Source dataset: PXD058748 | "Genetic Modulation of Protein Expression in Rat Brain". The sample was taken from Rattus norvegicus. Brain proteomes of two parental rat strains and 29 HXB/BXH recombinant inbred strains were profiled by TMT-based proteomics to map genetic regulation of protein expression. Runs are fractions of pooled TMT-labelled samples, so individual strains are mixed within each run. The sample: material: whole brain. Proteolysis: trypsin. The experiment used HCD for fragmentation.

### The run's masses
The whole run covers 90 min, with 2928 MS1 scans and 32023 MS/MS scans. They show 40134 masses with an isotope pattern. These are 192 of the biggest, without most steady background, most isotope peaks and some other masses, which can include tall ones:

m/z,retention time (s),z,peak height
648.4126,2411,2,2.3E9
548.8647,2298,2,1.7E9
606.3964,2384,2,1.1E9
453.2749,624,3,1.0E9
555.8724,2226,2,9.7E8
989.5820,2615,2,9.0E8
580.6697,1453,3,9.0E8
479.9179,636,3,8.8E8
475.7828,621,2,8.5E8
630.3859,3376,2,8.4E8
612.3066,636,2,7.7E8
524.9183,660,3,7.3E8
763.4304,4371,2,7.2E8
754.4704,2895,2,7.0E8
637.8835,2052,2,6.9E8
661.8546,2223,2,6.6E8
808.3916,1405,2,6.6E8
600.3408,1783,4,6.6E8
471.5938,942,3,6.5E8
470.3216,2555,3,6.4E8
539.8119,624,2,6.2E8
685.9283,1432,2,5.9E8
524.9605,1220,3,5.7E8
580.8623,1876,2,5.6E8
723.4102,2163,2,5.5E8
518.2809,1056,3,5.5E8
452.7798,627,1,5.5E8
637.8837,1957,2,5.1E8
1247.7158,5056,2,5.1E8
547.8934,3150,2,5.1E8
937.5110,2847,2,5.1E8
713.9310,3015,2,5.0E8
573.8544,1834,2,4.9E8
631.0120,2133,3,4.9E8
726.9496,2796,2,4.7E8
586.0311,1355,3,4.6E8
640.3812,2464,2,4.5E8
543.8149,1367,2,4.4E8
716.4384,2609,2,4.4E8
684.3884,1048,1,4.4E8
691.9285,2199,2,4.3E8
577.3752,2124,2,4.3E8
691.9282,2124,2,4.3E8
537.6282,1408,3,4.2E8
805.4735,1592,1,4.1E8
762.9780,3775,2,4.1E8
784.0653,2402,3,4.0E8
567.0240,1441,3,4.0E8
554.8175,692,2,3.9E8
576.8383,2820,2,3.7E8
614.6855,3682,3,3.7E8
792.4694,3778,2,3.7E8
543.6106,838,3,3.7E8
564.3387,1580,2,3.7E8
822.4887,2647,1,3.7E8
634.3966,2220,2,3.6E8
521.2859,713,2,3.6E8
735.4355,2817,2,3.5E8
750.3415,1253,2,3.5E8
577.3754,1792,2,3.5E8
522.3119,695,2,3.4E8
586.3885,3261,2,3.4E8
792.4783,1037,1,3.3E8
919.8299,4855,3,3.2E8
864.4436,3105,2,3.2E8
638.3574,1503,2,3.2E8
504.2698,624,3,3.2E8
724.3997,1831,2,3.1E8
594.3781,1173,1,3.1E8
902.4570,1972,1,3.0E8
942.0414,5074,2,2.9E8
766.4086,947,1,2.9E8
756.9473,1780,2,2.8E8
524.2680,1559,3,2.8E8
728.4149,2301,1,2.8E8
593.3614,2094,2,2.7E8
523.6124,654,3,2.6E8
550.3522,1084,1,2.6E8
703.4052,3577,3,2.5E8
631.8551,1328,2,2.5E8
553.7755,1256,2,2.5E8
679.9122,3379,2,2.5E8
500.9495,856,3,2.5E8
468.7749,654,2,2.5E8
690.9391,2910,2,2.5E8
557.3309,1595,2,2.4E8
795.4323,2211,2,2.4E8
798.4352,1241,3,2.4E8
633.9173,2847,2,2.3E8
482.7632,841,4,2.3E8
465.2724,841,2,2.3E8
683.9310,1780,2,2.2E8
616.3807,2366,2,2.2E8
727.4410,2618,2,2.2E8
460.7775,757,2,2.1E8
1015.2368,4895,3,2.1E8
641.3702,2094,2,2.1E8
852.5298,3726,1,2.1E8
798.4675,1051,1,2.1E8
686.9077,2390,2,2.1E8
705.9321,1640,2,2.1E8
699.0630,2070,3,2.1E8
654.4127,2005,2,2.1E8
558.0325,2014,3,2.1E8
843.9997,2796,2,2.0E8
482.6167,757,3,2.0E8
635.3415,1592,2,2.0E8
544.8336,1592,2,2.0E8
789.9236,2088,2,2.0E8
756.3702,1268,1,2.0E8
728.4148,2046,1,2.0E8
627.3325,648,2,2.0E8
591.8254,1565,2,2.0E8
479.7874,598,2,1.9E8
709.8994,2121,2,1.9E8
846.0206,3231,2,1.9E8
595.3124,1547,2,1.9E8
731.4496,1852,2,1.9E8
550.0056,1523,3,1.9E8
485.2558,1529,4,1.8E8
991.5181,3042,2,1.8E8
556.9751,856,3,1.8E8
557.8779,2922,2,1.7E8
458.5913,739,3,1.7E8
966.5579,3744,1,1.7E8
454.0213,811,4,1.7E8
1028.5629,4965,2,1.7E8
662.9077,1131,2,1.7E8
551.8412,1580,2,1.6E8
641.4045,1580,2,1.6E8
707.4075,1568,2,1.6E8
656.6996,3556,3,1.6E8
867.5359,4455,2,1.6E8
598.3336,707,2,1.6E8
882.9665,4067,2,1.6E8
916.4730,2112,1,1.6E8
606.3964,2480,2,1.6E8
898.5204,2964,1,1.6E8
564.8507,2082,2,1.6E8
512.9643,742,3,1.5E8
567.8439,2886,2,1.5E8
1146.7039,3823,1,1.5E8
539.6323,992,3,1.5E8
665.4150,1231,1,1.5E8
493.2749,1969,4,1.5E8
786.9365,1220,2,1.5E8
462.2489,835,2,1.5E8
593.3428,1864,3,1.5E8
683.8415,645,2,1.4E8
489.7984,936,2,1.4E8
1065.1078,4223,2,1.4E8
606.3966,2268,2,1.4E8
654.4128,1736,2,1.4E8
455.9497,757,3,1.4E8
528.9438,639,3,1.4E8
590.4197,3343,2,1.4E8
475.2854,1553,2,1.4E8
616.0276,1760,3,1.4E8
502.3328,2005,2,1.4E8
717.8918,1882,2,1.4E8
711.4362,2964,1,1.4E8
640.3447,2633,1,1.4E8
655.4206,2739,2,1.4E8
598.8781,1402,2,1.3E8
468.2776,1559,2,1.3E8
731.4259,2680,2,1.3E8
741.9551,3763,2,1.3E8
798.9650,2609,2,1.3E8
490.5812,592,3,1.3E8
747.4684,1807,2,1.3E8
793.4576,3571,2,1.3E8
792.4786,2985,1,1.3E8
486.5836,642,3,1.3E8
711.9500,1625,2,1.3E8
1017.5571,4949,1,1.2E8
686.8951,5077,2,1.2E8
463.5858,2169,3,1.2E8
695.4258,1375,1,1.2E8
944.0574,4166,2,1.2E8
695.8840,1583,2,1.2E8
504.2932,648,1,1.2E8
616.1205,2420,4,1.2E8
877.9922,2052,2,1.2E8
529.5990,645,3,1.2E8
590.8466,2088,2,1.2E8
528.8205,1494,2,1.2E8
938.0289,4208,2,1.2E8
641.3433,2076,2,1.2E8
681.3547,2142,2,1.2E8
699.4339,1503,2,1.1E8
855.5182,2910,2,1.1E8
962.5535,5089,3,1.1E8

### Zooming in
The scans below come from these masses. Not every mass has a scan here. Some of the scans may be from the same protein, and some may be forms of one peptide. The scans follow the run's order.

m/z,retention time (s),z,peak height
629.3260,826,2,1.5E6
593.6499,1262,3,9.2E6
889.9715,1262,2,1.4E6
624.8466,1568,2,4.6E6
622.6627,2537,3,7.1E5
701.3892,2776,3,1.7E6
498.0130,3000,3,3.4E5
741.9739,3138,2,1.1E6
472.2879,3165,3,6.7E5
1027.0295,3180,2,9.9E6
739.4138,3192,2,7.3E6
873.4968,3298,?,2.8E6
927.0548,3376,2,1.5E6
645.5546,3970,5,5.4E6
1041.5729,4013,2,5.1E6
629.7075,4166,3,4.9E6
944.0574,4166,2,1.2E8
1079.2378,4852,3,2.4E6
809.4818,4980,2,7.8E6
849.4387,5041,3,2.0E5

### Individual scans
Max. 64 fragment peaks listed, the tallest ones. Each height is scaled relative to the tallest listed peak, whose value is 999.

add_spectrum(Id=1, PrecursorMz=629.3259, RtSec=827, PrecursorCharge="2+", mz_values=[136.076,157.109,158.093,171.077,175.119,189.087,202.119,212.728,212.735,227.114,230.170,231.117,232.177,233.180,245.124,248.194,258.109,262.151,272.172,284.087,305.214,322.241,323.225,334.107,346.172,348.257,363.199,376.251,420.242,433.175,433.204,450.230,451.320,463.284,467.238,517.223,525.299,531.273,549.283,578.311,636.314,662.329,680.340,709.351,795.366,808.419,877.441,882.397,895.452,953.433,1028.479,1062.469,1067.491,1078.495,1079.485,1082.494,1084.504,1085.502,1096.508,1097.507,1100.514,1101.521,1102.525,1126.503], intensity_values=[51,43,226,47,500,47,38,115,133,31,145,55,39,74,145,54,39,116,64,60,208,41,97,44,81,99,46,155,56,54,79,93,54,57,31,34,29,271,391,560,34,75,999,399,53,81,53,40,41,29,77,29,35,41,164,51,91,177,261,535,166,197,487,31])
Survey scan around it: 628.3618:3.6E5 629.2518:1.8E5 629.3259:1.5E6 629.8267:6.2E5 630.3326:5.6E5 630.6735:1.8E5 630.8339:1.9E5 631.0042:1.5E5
Matched peaks: 175.119 is y1; 262.151 is y2; 363.199 is y3; 450.230 is y4; 680.340 is y6; 795.366 is y7; 882.397 is y8; 376.251 is b1; 463.284 is b2; 578.311 is b3; 709.351 is b4; 808.419 is b5; 895.452 is b6; 157.109 is y1-H2O; 158.093 is y1-NH3; 245.124 is y2-NH3; 346.172 is y3-NH3; 433.204 is y4-NH3; 662.329 is y6-H2O; 877.441 is b6-H2O; 348.257 is a1; 171.077 is ST-H2O internal; 189.087 is ST internal; 231.117 is MV internal; 334.107 is SDM internal; 433.175 is SDMV internal; 305.214 is cleaved tag
Potential peptides: {"(+304.21)-ASDMVSTSR": 0.99}
From: 26S proteasome non-ATPase regulatory subunit 12 (Psmd12, Q5XIC6)

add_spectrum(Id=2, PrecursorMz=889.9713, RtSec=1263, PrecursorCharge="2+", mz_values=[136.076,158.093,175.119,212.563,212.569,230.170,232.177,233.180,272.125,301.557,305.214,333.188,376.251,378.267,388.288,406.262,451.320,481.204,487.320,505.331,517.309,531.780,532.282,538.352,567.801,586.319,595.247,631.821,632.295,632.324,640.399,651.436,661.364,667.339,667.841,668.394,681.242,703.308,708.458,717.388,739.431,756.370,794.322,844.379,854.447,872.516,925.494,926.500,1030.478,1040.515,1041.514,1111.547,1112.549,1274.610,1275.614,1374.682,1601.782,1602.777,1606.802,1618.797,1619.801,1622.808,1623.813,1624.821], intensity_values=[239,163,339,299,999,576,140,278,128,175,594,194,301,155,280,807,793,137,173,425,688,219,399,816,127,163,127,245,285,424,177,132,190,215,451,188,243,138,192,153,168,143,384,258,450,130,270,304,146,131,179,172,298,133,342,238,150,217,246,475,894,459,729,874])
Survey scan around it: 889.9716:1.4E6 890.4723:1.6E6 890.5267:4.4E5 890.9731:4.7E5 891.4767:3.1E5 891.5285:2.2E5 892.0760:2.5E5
Matched peaks: 175.119 is y1; 333.188 is y3; 517.309 is y5; 717.388 is y7; 854.447 is y8; 1040.515 is y10; 1111.547 is y11; 1274.610 is y12; 406.262 is b1; 505.331 is b2; 668.394 is b3; 739.431 is b4; 925.494 is b6; 531.780 is b7++; 631.821 is b9++; 667.339 is b10++; 158.093 is y1-NH3; 487.320 is b2-H2O; 378.267 is a1; 640.399 is a3; 272.125 is AEA internal; 136.076 is imm. Y; 305.214 is cleaved tag; 926.500 is b6 13C
Potential peptides: {"(+304.21)-TVYAGEHAEAIASR": 0.99}
From: Spectrin, beta, non-erythrocytic 4 (Sptbn4, A0A0G2K677)

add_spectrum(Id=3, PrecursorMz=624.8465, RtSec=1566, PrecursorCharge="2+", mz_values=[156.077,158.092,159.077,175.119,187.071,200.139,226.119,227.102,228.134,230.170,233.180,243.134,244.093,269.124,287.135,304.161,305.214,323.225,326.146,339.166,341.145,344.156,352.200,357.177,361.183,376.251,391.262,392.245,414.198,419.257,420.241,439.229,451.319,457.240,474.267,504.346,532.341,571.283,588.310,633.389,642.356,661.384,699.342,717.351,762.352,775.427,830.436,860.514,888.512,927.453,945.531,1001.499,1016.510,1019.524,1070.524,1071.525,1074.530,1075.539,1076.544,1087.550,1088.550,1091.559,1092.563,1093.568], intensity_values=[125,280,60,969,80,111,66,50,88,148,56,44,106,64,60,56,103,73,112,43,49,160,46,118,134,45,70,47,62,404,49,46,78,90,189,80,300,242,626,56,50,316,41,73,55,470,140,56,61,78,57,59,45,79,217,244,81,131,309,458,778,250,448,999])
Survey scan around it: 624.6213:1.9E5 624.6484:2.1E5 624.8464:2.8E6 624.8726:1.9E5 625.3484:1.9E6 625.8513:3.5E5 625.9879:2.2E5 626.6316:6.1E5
Matched peaks: 175.119 is y1; 304.161 is y2; 361.183 is y3; 474.267 is y4; 588.310 is y5; 717.351 is y6; 830.436 is y7; 419.257 is b1; 532.341 is b2; 661.384 is b3; 775.427 is b4; 888.512 is b5; 945.531 is b6; 158.092 is y1-NH3; 287.135 is y2-NH3; 344.156 is y3-NH3; 457.240 is y4-NH3; 571.283 is y5-NH3; 699.342 is y6-H2O; 391.262 is a1; 504.346 is a2; 633.389 is a3; 860.514 is a5; 159.077 is GE-CO internal; 187.071 is GE internal; 200.139 is NL-CO internal; 228.134 is NL internal; 243.134 is LE internal; 244.093 is EN internal; 339.166 is LEN-H2O internal; 357.177 is LEN internal; 414.198 is ENLG internal; 305.214 is cleaved tag
Potential peptides: {"(+304.21)-NLENLGER": 0.99}
From: Small ribosomal subunit protein bS6m (Mrps6, F1M6D0)

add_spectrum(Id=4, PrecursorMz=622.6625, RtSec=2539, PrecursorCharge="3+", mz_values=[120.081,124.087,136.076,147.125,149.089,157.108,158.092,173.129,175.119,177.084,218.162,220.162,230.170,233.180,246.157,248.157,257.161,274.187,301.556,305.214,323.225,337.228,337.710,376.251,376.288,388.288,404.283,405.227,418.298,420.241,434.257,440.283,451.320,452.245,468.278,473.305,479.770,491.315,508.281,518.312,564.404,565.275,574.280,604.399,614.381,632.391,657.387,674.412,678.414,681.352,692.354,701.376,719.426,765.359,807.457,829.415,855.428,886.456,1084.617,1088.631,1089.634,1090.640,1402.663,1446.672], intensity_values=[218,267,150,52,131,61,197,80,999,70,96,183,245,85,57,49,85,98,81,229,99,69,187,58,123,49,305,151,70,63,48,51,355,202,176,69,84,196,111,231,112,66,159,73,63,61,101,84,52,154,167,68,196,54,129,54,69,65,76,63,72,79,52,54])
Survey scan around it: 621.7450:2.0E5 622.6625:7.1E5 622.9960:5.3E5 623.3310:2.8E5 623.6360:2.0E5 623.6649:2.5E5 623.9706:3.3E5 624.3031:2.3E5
Matched peaks: 175.119 is y1; 274.187 is y2; 405.227 is y3; 518.312 is y4; 674.412 is y5; 337.710 is y5++; 452.245 is y7++; 574.280 is y9++; 404.283 is b1; 491.315 is b2; 604.399 is b3; 719.426 is b4; 157.108 is y1-H2O; 158.092 is y1-NH3; 257.161 is y2-NH3; 657.387 is y5-NH3; 886.456 is y7-NH3; 565.275 is y9-H2O++; 473.305 is b2-H2O; 376.288 is a1; 305.214 is cleaved tag
Potential peptides: {"(+304.21)-VSLDEDNDRLMVR": 0.99}
From: Seizure 6-like protein 2 (Sez6l2, A6I9J3)

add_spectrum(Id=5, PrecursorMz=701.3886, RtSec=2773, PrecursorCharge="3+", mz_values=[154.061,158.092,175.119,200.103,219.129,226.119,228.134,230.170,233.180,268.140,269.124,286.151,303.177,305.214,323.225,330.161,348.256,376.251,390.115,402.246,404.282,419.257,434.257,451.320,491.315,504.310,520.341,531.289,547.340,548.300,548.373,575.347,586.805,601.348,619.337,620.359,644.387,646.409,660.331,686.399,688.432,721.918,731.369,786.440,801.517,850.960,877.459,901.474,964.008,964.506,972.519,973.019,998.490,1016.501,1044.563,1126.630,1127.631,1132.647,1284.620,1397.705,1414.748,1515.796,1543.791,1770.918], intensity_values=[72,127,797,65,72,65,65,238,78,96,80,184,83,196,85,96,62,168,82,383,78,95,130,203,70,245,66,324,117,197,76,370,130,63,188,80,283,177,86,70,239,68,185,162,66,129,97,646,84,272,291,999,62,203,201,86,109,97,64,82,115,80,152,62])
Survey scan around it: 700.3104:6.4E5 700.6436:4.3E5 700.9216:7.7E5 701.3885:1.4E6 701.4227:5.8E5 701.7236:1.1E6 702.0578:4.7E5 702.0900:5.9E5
Matched peaks: 175.119 is y1; 303.177 is y2; 402.246 is y3; 531.289 is y4; 660.331 is y5; 731.369 is y6; 901.474 is y8; 1016.501 is y9; 586.805 is y10++; 376.251 is b1; 504.310 is b2; 575.347 is b3; 688.432 is b4; 801.517 is b5; 601.348 is b8++; 686.399 is b10++; 721.918 is b11++; 786.440 is b12++; 850.960 is b13++; 158.092 is y1-NH3; 286.151 is y2-NH3; 998.490 is y9-H2O; 1284.620 is y11-NH3; 1397.705 is y12-NH3; 348.256 is a1; 200.103 is QA internal; 228.134 is VQ internal; 305.214 is cleaved tag
Potential peptides: {"(+304.21)-AQALLERDGLAEEVQR": 0.99}
From: Alpha-internexin (Ina, P23565)

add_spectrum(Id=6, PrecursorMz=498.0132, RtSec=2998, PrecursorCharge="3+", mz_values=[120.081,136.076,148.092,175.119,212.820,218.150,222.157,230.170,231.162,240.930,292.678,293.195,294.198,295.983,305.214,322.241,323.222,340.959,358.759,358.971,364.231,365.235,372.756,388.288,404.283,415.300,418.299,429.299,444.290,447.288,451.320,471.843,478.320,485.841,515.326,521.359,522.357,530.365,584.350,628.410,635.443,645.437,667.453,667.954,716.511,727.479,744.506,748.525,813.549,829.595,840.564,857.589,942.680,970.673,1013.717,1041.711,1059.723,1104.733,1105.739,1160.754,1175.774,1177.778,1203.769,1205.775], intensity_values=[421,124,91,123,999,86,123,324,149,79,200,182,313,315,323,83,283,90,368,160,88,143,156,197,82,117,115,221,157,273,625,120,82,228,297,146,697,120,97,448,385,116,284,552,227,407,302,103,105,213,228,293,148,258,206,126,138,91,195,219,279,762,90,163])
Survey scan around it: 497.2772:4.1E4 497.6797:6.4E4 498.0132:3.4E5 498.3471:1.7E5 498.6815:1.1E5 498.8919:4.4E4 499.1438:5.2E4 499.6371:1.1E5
Matched peaks: 451.320 is y1; 522.357 is y2; 635.443 is y3; 748.525 is y4; 231.162 is b1++; 645.437 is b3; 323.222 is b3++; 744.506 is b4; 372.756 is b4++; 857.589 is b5; 429.299 is b5++; 970.673 is b6; 485.841 is b6++; 1041.711 is b7; 521.359 is b7++; 515.326 is b2-NH3; 628.410 is b3-NH3; 727.479 is b4-NH3; 840.564 is b5-NH3; 716.511 is a4; 829.595 is a5; 942.680 is a6; 1013.717 is a7; 305.214 is cleaved tag
Potential peptides: {"(+304.21)-RALVILAK(+304.21)": 0.99}
From: Parkinson disease protein 7 homolog (Park7, O88767)

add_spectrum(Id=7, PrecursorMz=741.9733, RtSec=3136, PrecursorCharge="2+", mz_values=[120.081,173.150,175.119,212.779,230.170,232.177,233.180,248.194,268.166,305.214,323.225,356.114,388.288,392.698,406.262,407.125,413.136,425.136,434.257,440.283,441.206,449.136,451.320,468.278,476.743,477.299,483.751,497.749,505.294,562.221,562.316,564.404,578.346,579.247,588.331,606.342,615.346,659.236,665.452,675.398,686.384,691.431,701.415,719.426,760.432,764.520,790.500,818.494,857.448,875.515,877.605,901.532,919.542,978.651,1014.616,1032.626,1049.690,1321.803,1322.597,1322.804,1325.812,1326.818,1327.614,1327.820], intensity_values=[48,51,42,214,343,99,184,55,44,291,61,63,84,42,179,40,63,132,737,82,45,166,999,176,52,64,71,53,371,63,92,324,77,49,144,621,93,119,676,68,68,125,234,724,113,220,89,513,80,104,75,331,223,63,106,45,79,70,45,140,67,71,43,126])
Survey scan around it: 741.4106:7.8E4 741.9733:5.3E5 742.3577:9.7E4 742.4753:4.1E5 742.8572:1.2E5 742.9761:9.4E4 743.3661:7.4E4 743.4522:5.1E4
Matched peaks: 451.320 is y1; 564.404 is y2; 665.452 is y3; 764.520 is y4; 877.605 is y5; 978.651 is y6; 1049.690 is y7; 434.257 is b1; 505.294 is b2; 606.342 is b3; 719.426 is b4; 818.494 is b5; 919.542 is b6; 1032.626 is b7; 588.331 is b3-H2O; 701.415 is b4-H2O; 901.532 is b6-H2O; 1014.616 is b7-H2O; 406.262 is a1; 477.299 is a2; 578.346 is a3; 691.431 is a4; 790.500 is a5; 305.214 is cleaved tag
Potential peptides: {"(+304.21)-EATLVTIK(+304.21)": 0.99}
From: Phosphatidylinositol 4,5-bisphosphate 3-kinase catalytic subunit alpha isoform (Pik3ca, A0A0G2K344)

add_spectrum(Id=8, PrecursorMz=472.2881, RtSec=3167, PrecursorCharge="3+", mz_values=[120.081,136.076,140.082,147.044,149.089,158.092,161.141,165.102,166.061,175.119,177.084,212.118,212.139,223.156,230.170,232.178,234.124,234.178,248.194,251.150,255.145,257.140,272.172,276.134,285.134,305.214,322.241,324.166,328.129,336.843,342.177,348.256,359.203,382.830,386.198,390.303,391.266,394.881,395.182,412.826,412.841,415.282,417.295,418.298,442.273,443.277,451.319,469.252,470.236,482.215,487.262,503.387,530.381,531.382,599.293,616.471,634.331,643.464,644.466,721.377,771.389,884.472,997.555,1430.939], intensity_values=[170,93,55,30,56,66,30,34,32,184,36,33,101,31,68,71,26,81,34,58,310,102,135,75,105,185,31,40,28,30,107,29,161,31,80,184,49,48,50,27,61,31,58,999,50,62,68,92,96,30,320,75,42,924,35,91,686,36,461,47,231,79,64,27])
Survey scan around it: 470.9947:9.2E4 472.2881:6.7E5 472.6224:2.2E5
Matched peaks: 175.119 is y1; 272.172 is y2; 359.203 is y3; 487.262 is y4; 634.331 is y5; 771.389 is y6; 386.198 is y6++; 884.472 is y7; 997.555 is y8; 418.298 is b1; 531.382 is b2; 644.466 is b3; 391.266 is b4++; 158.092 is y1-NH3; 255.145 is y2-NH3; 342.177 is y3-NH3; 469.252 is y4-H2O; 470.236 is y4-NH3; 390.303 is a1; 503.387 is a2; 616.471 is a3; 223.156 is LH-CO internal; 251.150 is LH internal; 257.140 is HF-CO internal; 276.134 is FQ internal; 285.134 is HF internal; 120.081 is imm. F; 305.214 is cleaved tag
Potential peptides: {"(+304.21)-LLLHFQSPR": 0.99}
From: Seizure 6-like protein 2 (Sez6l2, A6I9J3)

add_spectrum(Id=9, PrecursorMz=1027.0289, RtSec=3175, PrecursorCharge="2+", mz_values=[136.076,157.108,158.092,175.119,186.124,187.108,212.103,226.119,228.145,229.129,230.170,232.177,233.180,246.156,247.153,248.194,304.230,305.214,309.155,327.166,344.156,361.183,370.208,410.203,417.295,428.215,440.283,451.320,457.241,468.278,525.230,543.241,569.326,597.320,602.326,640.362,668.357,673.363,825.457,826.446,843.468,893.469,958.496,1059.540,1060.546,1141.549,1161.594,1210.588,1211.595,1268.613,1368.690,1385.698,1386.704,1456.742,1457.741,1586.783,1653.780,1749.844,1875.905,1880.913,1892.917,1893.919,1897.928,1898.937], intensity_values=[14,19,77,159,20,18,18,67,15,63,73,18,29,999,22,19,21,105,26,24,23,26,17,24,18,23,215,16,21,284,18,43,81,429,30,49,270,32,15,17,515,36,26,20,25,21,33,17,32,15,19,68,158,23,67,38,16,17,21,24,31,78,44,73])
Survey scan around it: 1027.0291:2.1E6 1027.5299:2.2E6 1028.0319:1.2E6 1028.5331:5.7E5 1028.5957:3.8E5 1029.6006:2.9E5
Matched peaks: 175.119 is y1; 246.156 is y2; 361.183 is y3; 602.326 is y6; 673.363 is y7; 843.468 is y9; 958.496 is y10; 1059.540 is y11; 1385.698 is y14; 1456.742 is y15; 468.278 is b1; 597.320 is b2; 668.357 is b3; 893.469 is b5; 1210.588 is b8; 157.108 is y1-H2O; 158.092 is y1-NH3; 228.145 is y2-H2O; 229.129 is y2-NH3; 344.156 is y3-NH3; 457.241 is y4-NH3; 825.457 is y9-H2O; 826.446 is y9-NH3; 440.283 is a1; 569.326 is a2; 640.362 is a3; 226.119 is PQ internal; 309.155 is PQT-H2O internal; 327.166 is PQT internal; 428.215 is PQTT internal; 543.241 is PQTTD internal; 136.076 is imm. Y; 305.214 is cleaved tag; 1060.546 is y11 13C
Potential peptides: {"(+304.21)-YEAPQTTDGLAGALDAR": 0.99}
From: Target of myb1 homolog (Chicken), isoform CRA_a (Tom1, A6JY95)

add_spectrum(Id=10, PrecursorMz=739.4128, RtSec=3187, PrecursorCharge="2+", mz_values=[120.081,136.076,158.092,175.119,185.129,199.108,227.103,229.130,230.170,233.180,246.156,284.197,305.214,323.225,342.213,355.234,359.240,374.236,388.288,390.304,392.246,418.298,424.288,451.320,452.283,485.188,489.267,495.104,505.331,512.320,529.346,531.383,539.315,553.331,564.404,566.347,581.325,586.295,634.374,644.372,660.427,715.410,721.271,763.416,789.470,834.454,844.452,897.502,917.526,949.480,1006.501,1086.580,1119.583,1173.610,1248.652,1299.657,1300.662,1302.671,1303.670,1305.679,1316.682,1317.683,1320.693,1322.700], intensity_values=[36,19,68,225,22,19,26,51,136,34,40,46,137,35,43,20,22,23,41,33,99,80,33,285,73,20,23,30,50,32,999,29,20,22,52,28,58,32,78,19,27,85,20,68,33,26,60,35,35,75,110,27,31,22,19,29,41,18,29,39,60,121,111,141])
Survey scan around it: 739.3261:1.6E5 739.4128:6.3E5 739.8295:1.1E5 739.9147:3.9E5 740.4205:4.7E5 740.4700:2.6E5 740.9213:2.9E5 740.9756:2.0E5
Matched peaks: 175.119 is y1; 246.156 is y2; 359.240 is y3; 529.346 is y5; 644.372 is y6; 715.410 is y7; 844.452 is y8; 1086.580 is y10; 392.246 is b1; 505.331 is b2; 634.374 is b3; 763.416 is b4; 834.454 is b5; 949.480 is b6; 1006.501 is b7; 1119.583 is b8; 158.092 is y1-NH3; 229.130 is y2-NH3; 342.213 is y3-NH3; 512.320 is y5-NH3; 185.129 is LA internal; 284.197 is GLL internal; 355.234 is GLLA internal; 305.214 is cleaved tag
Potential peptides: {"(+304.21)-SLEEADGLLAR": 0.99}
From: Spectrin, beta, non-erythrocytic 4 (Sptbn4, A0A0G2K677)

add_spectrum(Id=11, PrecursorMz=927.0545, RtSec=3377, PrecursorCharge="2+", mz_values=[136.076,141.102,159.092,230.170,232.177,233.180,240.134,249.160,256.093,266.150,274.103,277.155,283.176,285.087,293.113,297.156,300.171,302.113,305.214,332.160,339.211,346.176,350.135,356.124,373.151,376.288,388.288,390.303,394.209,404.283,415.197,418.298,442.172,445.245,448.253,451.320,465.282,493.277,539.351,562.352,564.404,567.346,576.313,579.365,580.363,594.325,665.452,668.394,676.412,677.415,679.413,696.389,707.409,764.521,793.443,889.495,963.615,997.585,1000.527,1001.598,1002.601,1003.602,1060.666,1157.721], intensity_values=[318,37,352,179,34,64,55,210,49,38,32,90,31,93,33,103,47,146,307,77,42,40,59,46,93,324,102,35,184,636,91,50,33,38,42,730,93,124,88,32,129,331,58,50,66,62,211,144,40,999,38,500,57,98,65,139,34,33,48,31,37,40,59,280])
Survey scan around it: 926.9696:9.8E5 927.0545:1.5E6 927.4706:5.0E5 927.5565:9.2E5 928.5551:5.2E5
Matched peaks: 451.320 is y1; 564.404 is y2; 665.452 is y3; 764.521 is y4; 963.615 is y6; 1060.666 is y7; 1157.721 is y8; 579.365 is y8++; 404.283 is b1; 567.346 is b2; 696.389 is b3; 793.443 is b4; 376.288 is a1; 539.351 is a2; 668.394 is a3; 266.150 is PPA internal; 293.113 is YE internal; 297.156 is PAQ internal; 394.209 is PPAQ internal; 493.277 is PPAQV internal; 594.325 is PPAQVT internal; 136.076 is imm. Y; 305.214 is cleaved tag
Potential peptides: {"(+304.21)-VYEPPAQVTLK(+304.21)": 0.99}
From: Intercellular adhesion molecule 2 (Icam2, F7F7V6)

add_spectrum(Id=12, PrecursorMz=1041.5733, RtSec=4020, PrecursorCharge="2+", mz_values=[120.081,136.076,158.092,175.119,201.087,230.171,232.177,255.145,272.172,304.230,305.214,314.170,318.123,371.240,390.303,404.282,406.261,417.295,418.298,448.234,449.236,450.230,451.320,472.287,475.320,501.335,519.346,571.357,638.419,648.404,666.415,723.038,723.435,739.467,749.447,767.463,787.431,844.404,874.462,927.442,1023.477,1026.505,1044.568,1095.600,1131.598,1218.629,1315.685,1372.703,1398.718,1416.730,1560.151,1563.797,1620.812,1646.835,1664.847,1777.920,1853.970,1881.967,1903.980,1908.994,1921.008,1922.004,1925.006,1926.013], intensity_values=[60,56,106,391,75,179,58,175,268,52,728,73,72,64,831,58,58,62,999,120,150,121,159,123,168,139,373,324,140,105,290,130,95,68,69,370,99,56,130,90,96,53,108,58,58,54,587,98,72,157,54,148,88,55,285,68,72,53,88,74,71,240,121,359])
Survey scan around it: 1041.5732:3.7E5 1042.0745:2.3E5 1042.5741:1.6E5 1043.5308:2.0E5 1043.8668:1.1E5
Matched peaks: 175.119 is y1; 272.172 is y2; 371.240 is y3; 472.287 is y4; 571.357 is y5; 787.431 is y7; 874.462 is y8; 1044.568 is y10; 1131.598 is y11; 1218.629 is y12; 1315.685 is y13; 1416.730 is y14; 1563.797 is y15; 1664.847 is y16; 418.298 is b1; 519.346 is b2; 666.415 is b3; 767.463 is b4; 1095.600 is b8; 158.092 is y1-NH3; 255.145 is y2-NH3; 1398.718 is y14-H2O; 1646.835 is y16-H2O; 501.335 is b2-H2O; 648.404 is b3-H2O; 749.447 is b4-H2O; 390.303 is a1; 638.419 is a3; 739.467 is a4; 120.081 is imm. F; 305.214 is cleaved tag
Potential peptides: {"(+304.21)-ITFTPSSGISSEVTVPR": 0.99}
From: Tenascin-R (Tnr, Q05546)

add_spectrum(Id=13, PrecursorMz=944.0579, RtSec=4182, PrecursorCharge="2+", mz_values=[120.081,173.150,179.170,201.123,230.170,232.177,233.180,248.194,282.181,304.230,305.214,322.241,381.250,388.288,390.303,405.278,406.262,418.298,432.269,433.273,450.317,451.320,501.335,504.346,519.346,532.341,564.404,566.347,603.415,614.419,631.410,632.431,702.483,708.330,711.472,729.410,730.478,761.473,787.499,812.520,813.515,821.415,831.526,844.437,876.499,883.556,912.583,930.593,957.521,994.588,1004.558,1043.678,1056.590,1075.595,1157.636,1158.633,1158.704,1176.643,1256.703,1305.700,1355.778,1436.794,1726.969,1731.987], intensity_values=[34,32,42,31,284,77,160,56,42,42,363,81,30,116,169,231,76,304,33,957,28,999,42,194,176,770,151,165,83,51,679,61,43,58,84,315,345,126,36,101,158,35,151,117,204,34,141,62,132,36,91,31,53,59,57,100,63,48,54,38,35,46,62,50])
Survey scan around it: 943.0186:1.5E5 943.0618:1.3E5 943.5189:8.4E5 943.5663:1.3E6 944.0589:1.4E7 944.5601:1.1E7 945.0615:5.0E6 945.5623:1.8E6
Matched peaks: 451.320 is y1; 564.404 is y2; 711.472 is y3; 812.520 is y4; 883.556 is y5; 418.298 is b1; 519.346 is b2; 632.431 is b3; 761.473 is b4; 876.499 is b5; 1004.558 is b6; 1075.595 is b7; 1176.643 is b8; 1436.794 is b10; 433.273 is y5-H2O++; 994.588 is y6-NH3; 501.335 is b2-H2O; 614.419 is b3-H2O; 1158.633 is b8-H2O; 1305.700 is b9-H2O; 390.303 is a1; 120.081 is imm. F; 305.214 is cleaved tag
Potential peptides: {"(+304.21)-LTLEDQATFIK(+304.21)": 0.99}
From: Dystroglycan 1 (Dag1, F1M8K0)

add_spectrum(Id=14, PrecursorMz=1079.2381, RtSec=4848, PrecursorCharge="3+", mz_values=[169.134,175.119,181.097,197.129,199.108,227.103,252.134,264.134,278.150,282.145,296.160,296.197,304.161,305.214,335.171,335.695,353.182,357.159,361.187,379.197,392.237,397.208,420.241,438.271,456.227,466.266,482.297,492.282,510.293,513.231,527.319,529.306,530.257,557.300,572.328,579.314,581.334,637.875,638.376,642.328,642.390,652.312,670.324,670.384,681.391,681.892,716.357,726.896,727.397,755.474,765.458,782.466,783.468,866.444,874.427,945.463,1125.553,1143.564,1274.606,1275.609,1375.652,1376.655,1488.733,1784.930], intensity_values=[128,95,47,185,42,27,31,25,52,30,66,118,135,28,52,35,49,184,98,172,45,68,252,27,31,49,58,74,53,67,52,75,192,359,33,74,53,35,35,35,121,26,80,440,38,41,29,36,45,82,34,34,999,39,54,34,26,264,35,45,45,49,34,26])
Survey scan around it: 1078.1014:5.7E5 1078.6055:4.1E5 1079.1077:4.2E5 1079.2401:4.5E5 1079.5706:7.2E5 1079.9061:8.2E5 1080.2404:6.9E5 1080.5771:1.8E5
Matched peaks: 175.119 is y1; 304.161 is y2; 530.257 is y4; 716.357 is y6; 874.427 is y8; 945.463 is y9; 1143.564 is y11; 1274.606 is y12; 1375.652 is y13; 1488.733 is y14; 420.241 is b1; 557.300 is b2; 670.384 is b3; 335.695 is b3++; 783.468 is b4; 392.237 is b4++; 726.896 is b10++; 513.231 is y4-NH3; 1125.553 is y11-H2O; 765.458 is b4-H2O; 581.334 is b8-H2O++; 637.875 is b9-H2O++; 529.306 is a2; 642.390 is a3; 755.474 is a4; 169.134 is PV-CO internal; 181.097 is PT-H2O internal; 197.129 is PV internal; 199.108 is PT internal; 227.103 is PE internal; 278.150 is PPT-H2O internal; 296.160 is PPT internal; 296.197 is PVV internal; 357.159 is C(+57.02)PV internal; 397.208 is PPTT internal; 456.227 is C(+57.02)PVV internal; 510.293 is PPTTI internal; 670.324 is PPTTIC(+57.02) internal; 305.214 is cleaved tag; 638.376 is b9-H2O++ 13C; 727.397 is b10++ 13C; 1275.609 is y12 13C; 1376.655 is y13 13C
Potential peptides: {"(+304.21)-DHILPPTTIC(+57.02)PVVLTMPTAGTSVPEER": 0.99}
From: Diacylglycerol kinase beta (Dgkb, P49621)

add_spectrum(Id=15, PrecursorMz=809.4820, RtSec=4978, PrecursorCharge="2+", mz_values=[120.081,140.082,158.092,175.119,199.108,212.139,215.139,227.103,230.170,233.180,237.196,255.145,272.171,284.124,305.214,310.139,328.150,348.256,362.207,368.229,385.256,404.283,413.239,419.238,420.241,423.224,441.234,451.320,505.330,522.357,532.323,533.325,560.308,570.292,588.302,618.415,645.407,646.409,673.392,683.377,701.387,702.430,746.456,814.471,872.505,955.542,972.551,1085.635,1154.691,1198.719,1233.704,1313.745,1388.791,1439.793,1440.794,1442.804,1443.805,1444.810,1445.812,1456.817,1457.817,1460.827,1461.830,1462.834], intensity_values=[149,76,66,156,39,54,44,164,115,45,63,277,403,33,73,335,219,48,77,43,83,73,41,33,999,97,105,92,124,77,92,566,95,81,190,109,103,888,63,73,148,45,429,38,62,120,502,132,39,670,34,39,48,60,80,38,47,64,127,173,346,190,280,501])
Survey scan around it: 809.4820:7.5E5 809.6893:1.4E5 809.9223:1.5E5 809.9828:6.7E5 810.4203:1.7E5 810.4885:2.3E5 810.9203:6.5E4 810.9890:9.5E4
Matched peaks: 175.119 is y1; 272.171 is y2; 385.256 is y3; 532.323 is y4; 645.407 is y5; 746.456 is y6; 972.551 is y8; 1085.635 is y9; 1198.719 is y10; 420.241 is b1; 533.325 is b2; 646.409 is b3; 872.505 is b5; 1233.704 is b8; 158.092 is y1-NH3; 255.145 is y2-NH3; 368.229 is y3-NH3; 955.542 is b6-H2O; 505.330 is a2; 618.415 is a3; 199.108 is PE-CO internal; 215.139 is TL internal; 227.103 is PE internal; 310.139 is PET-H2O internal; 328.150 is PET internal; 362.207 is TLF internal; 441.234 is IPET internal; 588.302 is PETLF internal; 701.387 is PETLFI internal; 120.081 is imm. F; 305.214 is cleaved tag
Potential peptides: {"(+304.21)-DIIPETLFIPR": 0.99}
From: Cadherin 10 (Cdh10, F1LR98)

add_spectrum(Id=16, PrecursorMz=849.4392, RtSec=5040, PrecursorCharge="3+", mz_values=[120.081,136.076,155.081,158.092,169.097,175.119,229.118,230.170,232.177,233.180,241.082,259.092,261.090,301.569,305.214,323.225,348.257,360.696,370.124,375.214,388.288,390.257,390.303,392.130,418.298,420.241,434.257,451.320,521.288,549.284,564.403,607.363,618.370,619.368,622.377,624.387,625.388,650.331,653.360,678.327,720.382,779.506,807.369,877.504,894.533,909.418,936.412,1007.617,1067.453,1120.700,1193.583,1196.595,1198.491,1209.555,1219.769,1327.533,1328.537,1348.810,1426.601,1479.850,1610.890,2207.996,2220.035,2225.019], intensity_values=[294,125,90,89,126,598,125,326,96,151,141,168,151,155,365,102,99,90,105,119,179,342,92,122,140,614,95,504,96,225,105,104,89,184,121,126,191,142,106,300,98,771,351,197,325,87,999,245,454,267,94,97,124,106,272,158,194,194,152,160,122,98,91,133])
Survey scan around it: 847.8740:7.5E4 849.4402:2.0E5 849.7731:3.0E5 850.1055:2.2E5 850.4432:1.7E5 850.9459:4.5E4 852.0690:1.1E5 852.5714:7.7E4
Matched peaks: 175.119 is y1; 779.506 is y4; 390.257 is y4++; 894.533 is y5; 1007.617 is y6; 1120.700 is y7; 1219.769 is y8; 1348.810 is y9; 1479.850 is y10; 1610.890 is y11; 420.241 is b1; 549.284 is b2; 678.327 is b3; 807.369 is b4; 936.412 is b5; 1067.453 is b6; 1198.491 is b7; 1327.533 is b8; 1426.601 is b9; 158.092 is y1-NH3; 877.504 is y5-NH3; 521.288 is a2; 650.331 is a3; 229.118 is EV internal; 241.082 is EE-H2O internal; 259.092 is EE internal; 261.090 is EM internal; 392.130 is EMM internal; 305.214 is cleaved tag; 1328.537 is b8 13C
Potential peptides: {"(+304.21)-DEEEEMMEVLLDATK(+304.21)R": 0.99}
From: Tenascin-R (Tnr, Q05546)

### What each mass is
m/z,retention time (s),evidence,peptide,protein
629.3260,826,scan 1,(+304.21)-ASDMVSTSR,Psmd12
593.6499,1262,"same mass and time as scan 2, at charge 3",(+304.21)-TVYAGEHAEAIASR,Sptbn4
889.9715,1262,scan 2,(+304.21)-TVYAGEHAEAIASR,Sptbn4
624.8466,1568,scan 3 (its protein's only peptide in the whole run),(+304.21)-NLENLGER,Mrps6 (rests on one peptide)
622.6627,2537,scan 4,(+304.21)-VSLDEDNDRLMVR,Sez6l2
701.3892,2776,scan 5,(+304.21)-AQALLERDGLAEEVQR,Ina
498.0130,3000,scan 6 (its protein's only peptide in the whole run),(+304.21)-RALVILAK(+304.21),Park7 (rests on one peptide)
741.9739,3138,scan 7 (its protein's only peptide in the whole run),(+304.21)-EATLVTIK(+304.21),Pik3ca (rests on one peptide)
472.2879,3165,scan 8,(+304.21)-LLLHFQSPR,Sez6l2
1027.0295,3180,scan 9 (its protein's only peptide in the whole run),(+304.21)-YEAPQTTDGLAGALDAR,Tom1 (rests on one peptide)
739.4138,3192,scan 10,(+304.21)-SLEEADGLLAR,Sptbn4
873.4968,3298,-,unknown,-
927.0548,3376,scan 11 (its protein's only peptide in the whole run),(+304.21)-VYEPPAQVTLK(+304.21),Icam2 (rests on one peptide)
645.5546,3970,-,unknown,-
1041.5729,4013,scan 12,(+304.21)-ITFTPSSGISSEVTVPR,Tnr
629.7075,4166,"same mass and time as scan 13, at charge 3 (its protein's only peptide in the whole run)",(+304.21)-LTLEDQATFIK(+304.21),Dag1 (rests on one peptide)
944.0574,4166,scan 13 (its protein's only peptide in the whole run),(+304.21)-LTLEDQATFIK(+304.21),Dag1 (rests on one peptide)
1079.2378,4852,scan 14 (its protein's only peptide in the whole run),(+304.21)-DHILPPTTIC(+57.02)PVVLTMPTAGTSVPEER,Dgkb (rests on one peptide)
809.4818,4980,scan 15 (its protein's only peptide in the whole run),(+304.21)-DIIPETLFIPR,Cdh10 (rests on one peptide)
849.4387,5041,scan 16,(+304.21)-DEEEEMMEVLLDATK(+304.21)R,Tnr

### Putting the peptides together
- Scans 2 and 10: 2 peptides of Spectrin, beta, non-erythrocytic 4 (Sptbn4, A0A0G2K677). These scans cover residues 1165-1175 and 1947-1960 of its 2609 residues.
- Scans 4 and 8: 2 peptides of Seizure 6-like protein 2 (Sez6l2, A6I9J3). These scans cover residues 264-272 and 395-407 of its 923 residues.
- Scans 12 and 16: 2 peptides of Tenascin-R (Tnr, Q05546). These scans cover residues 717-733 and 811-826 of its 1356 residues.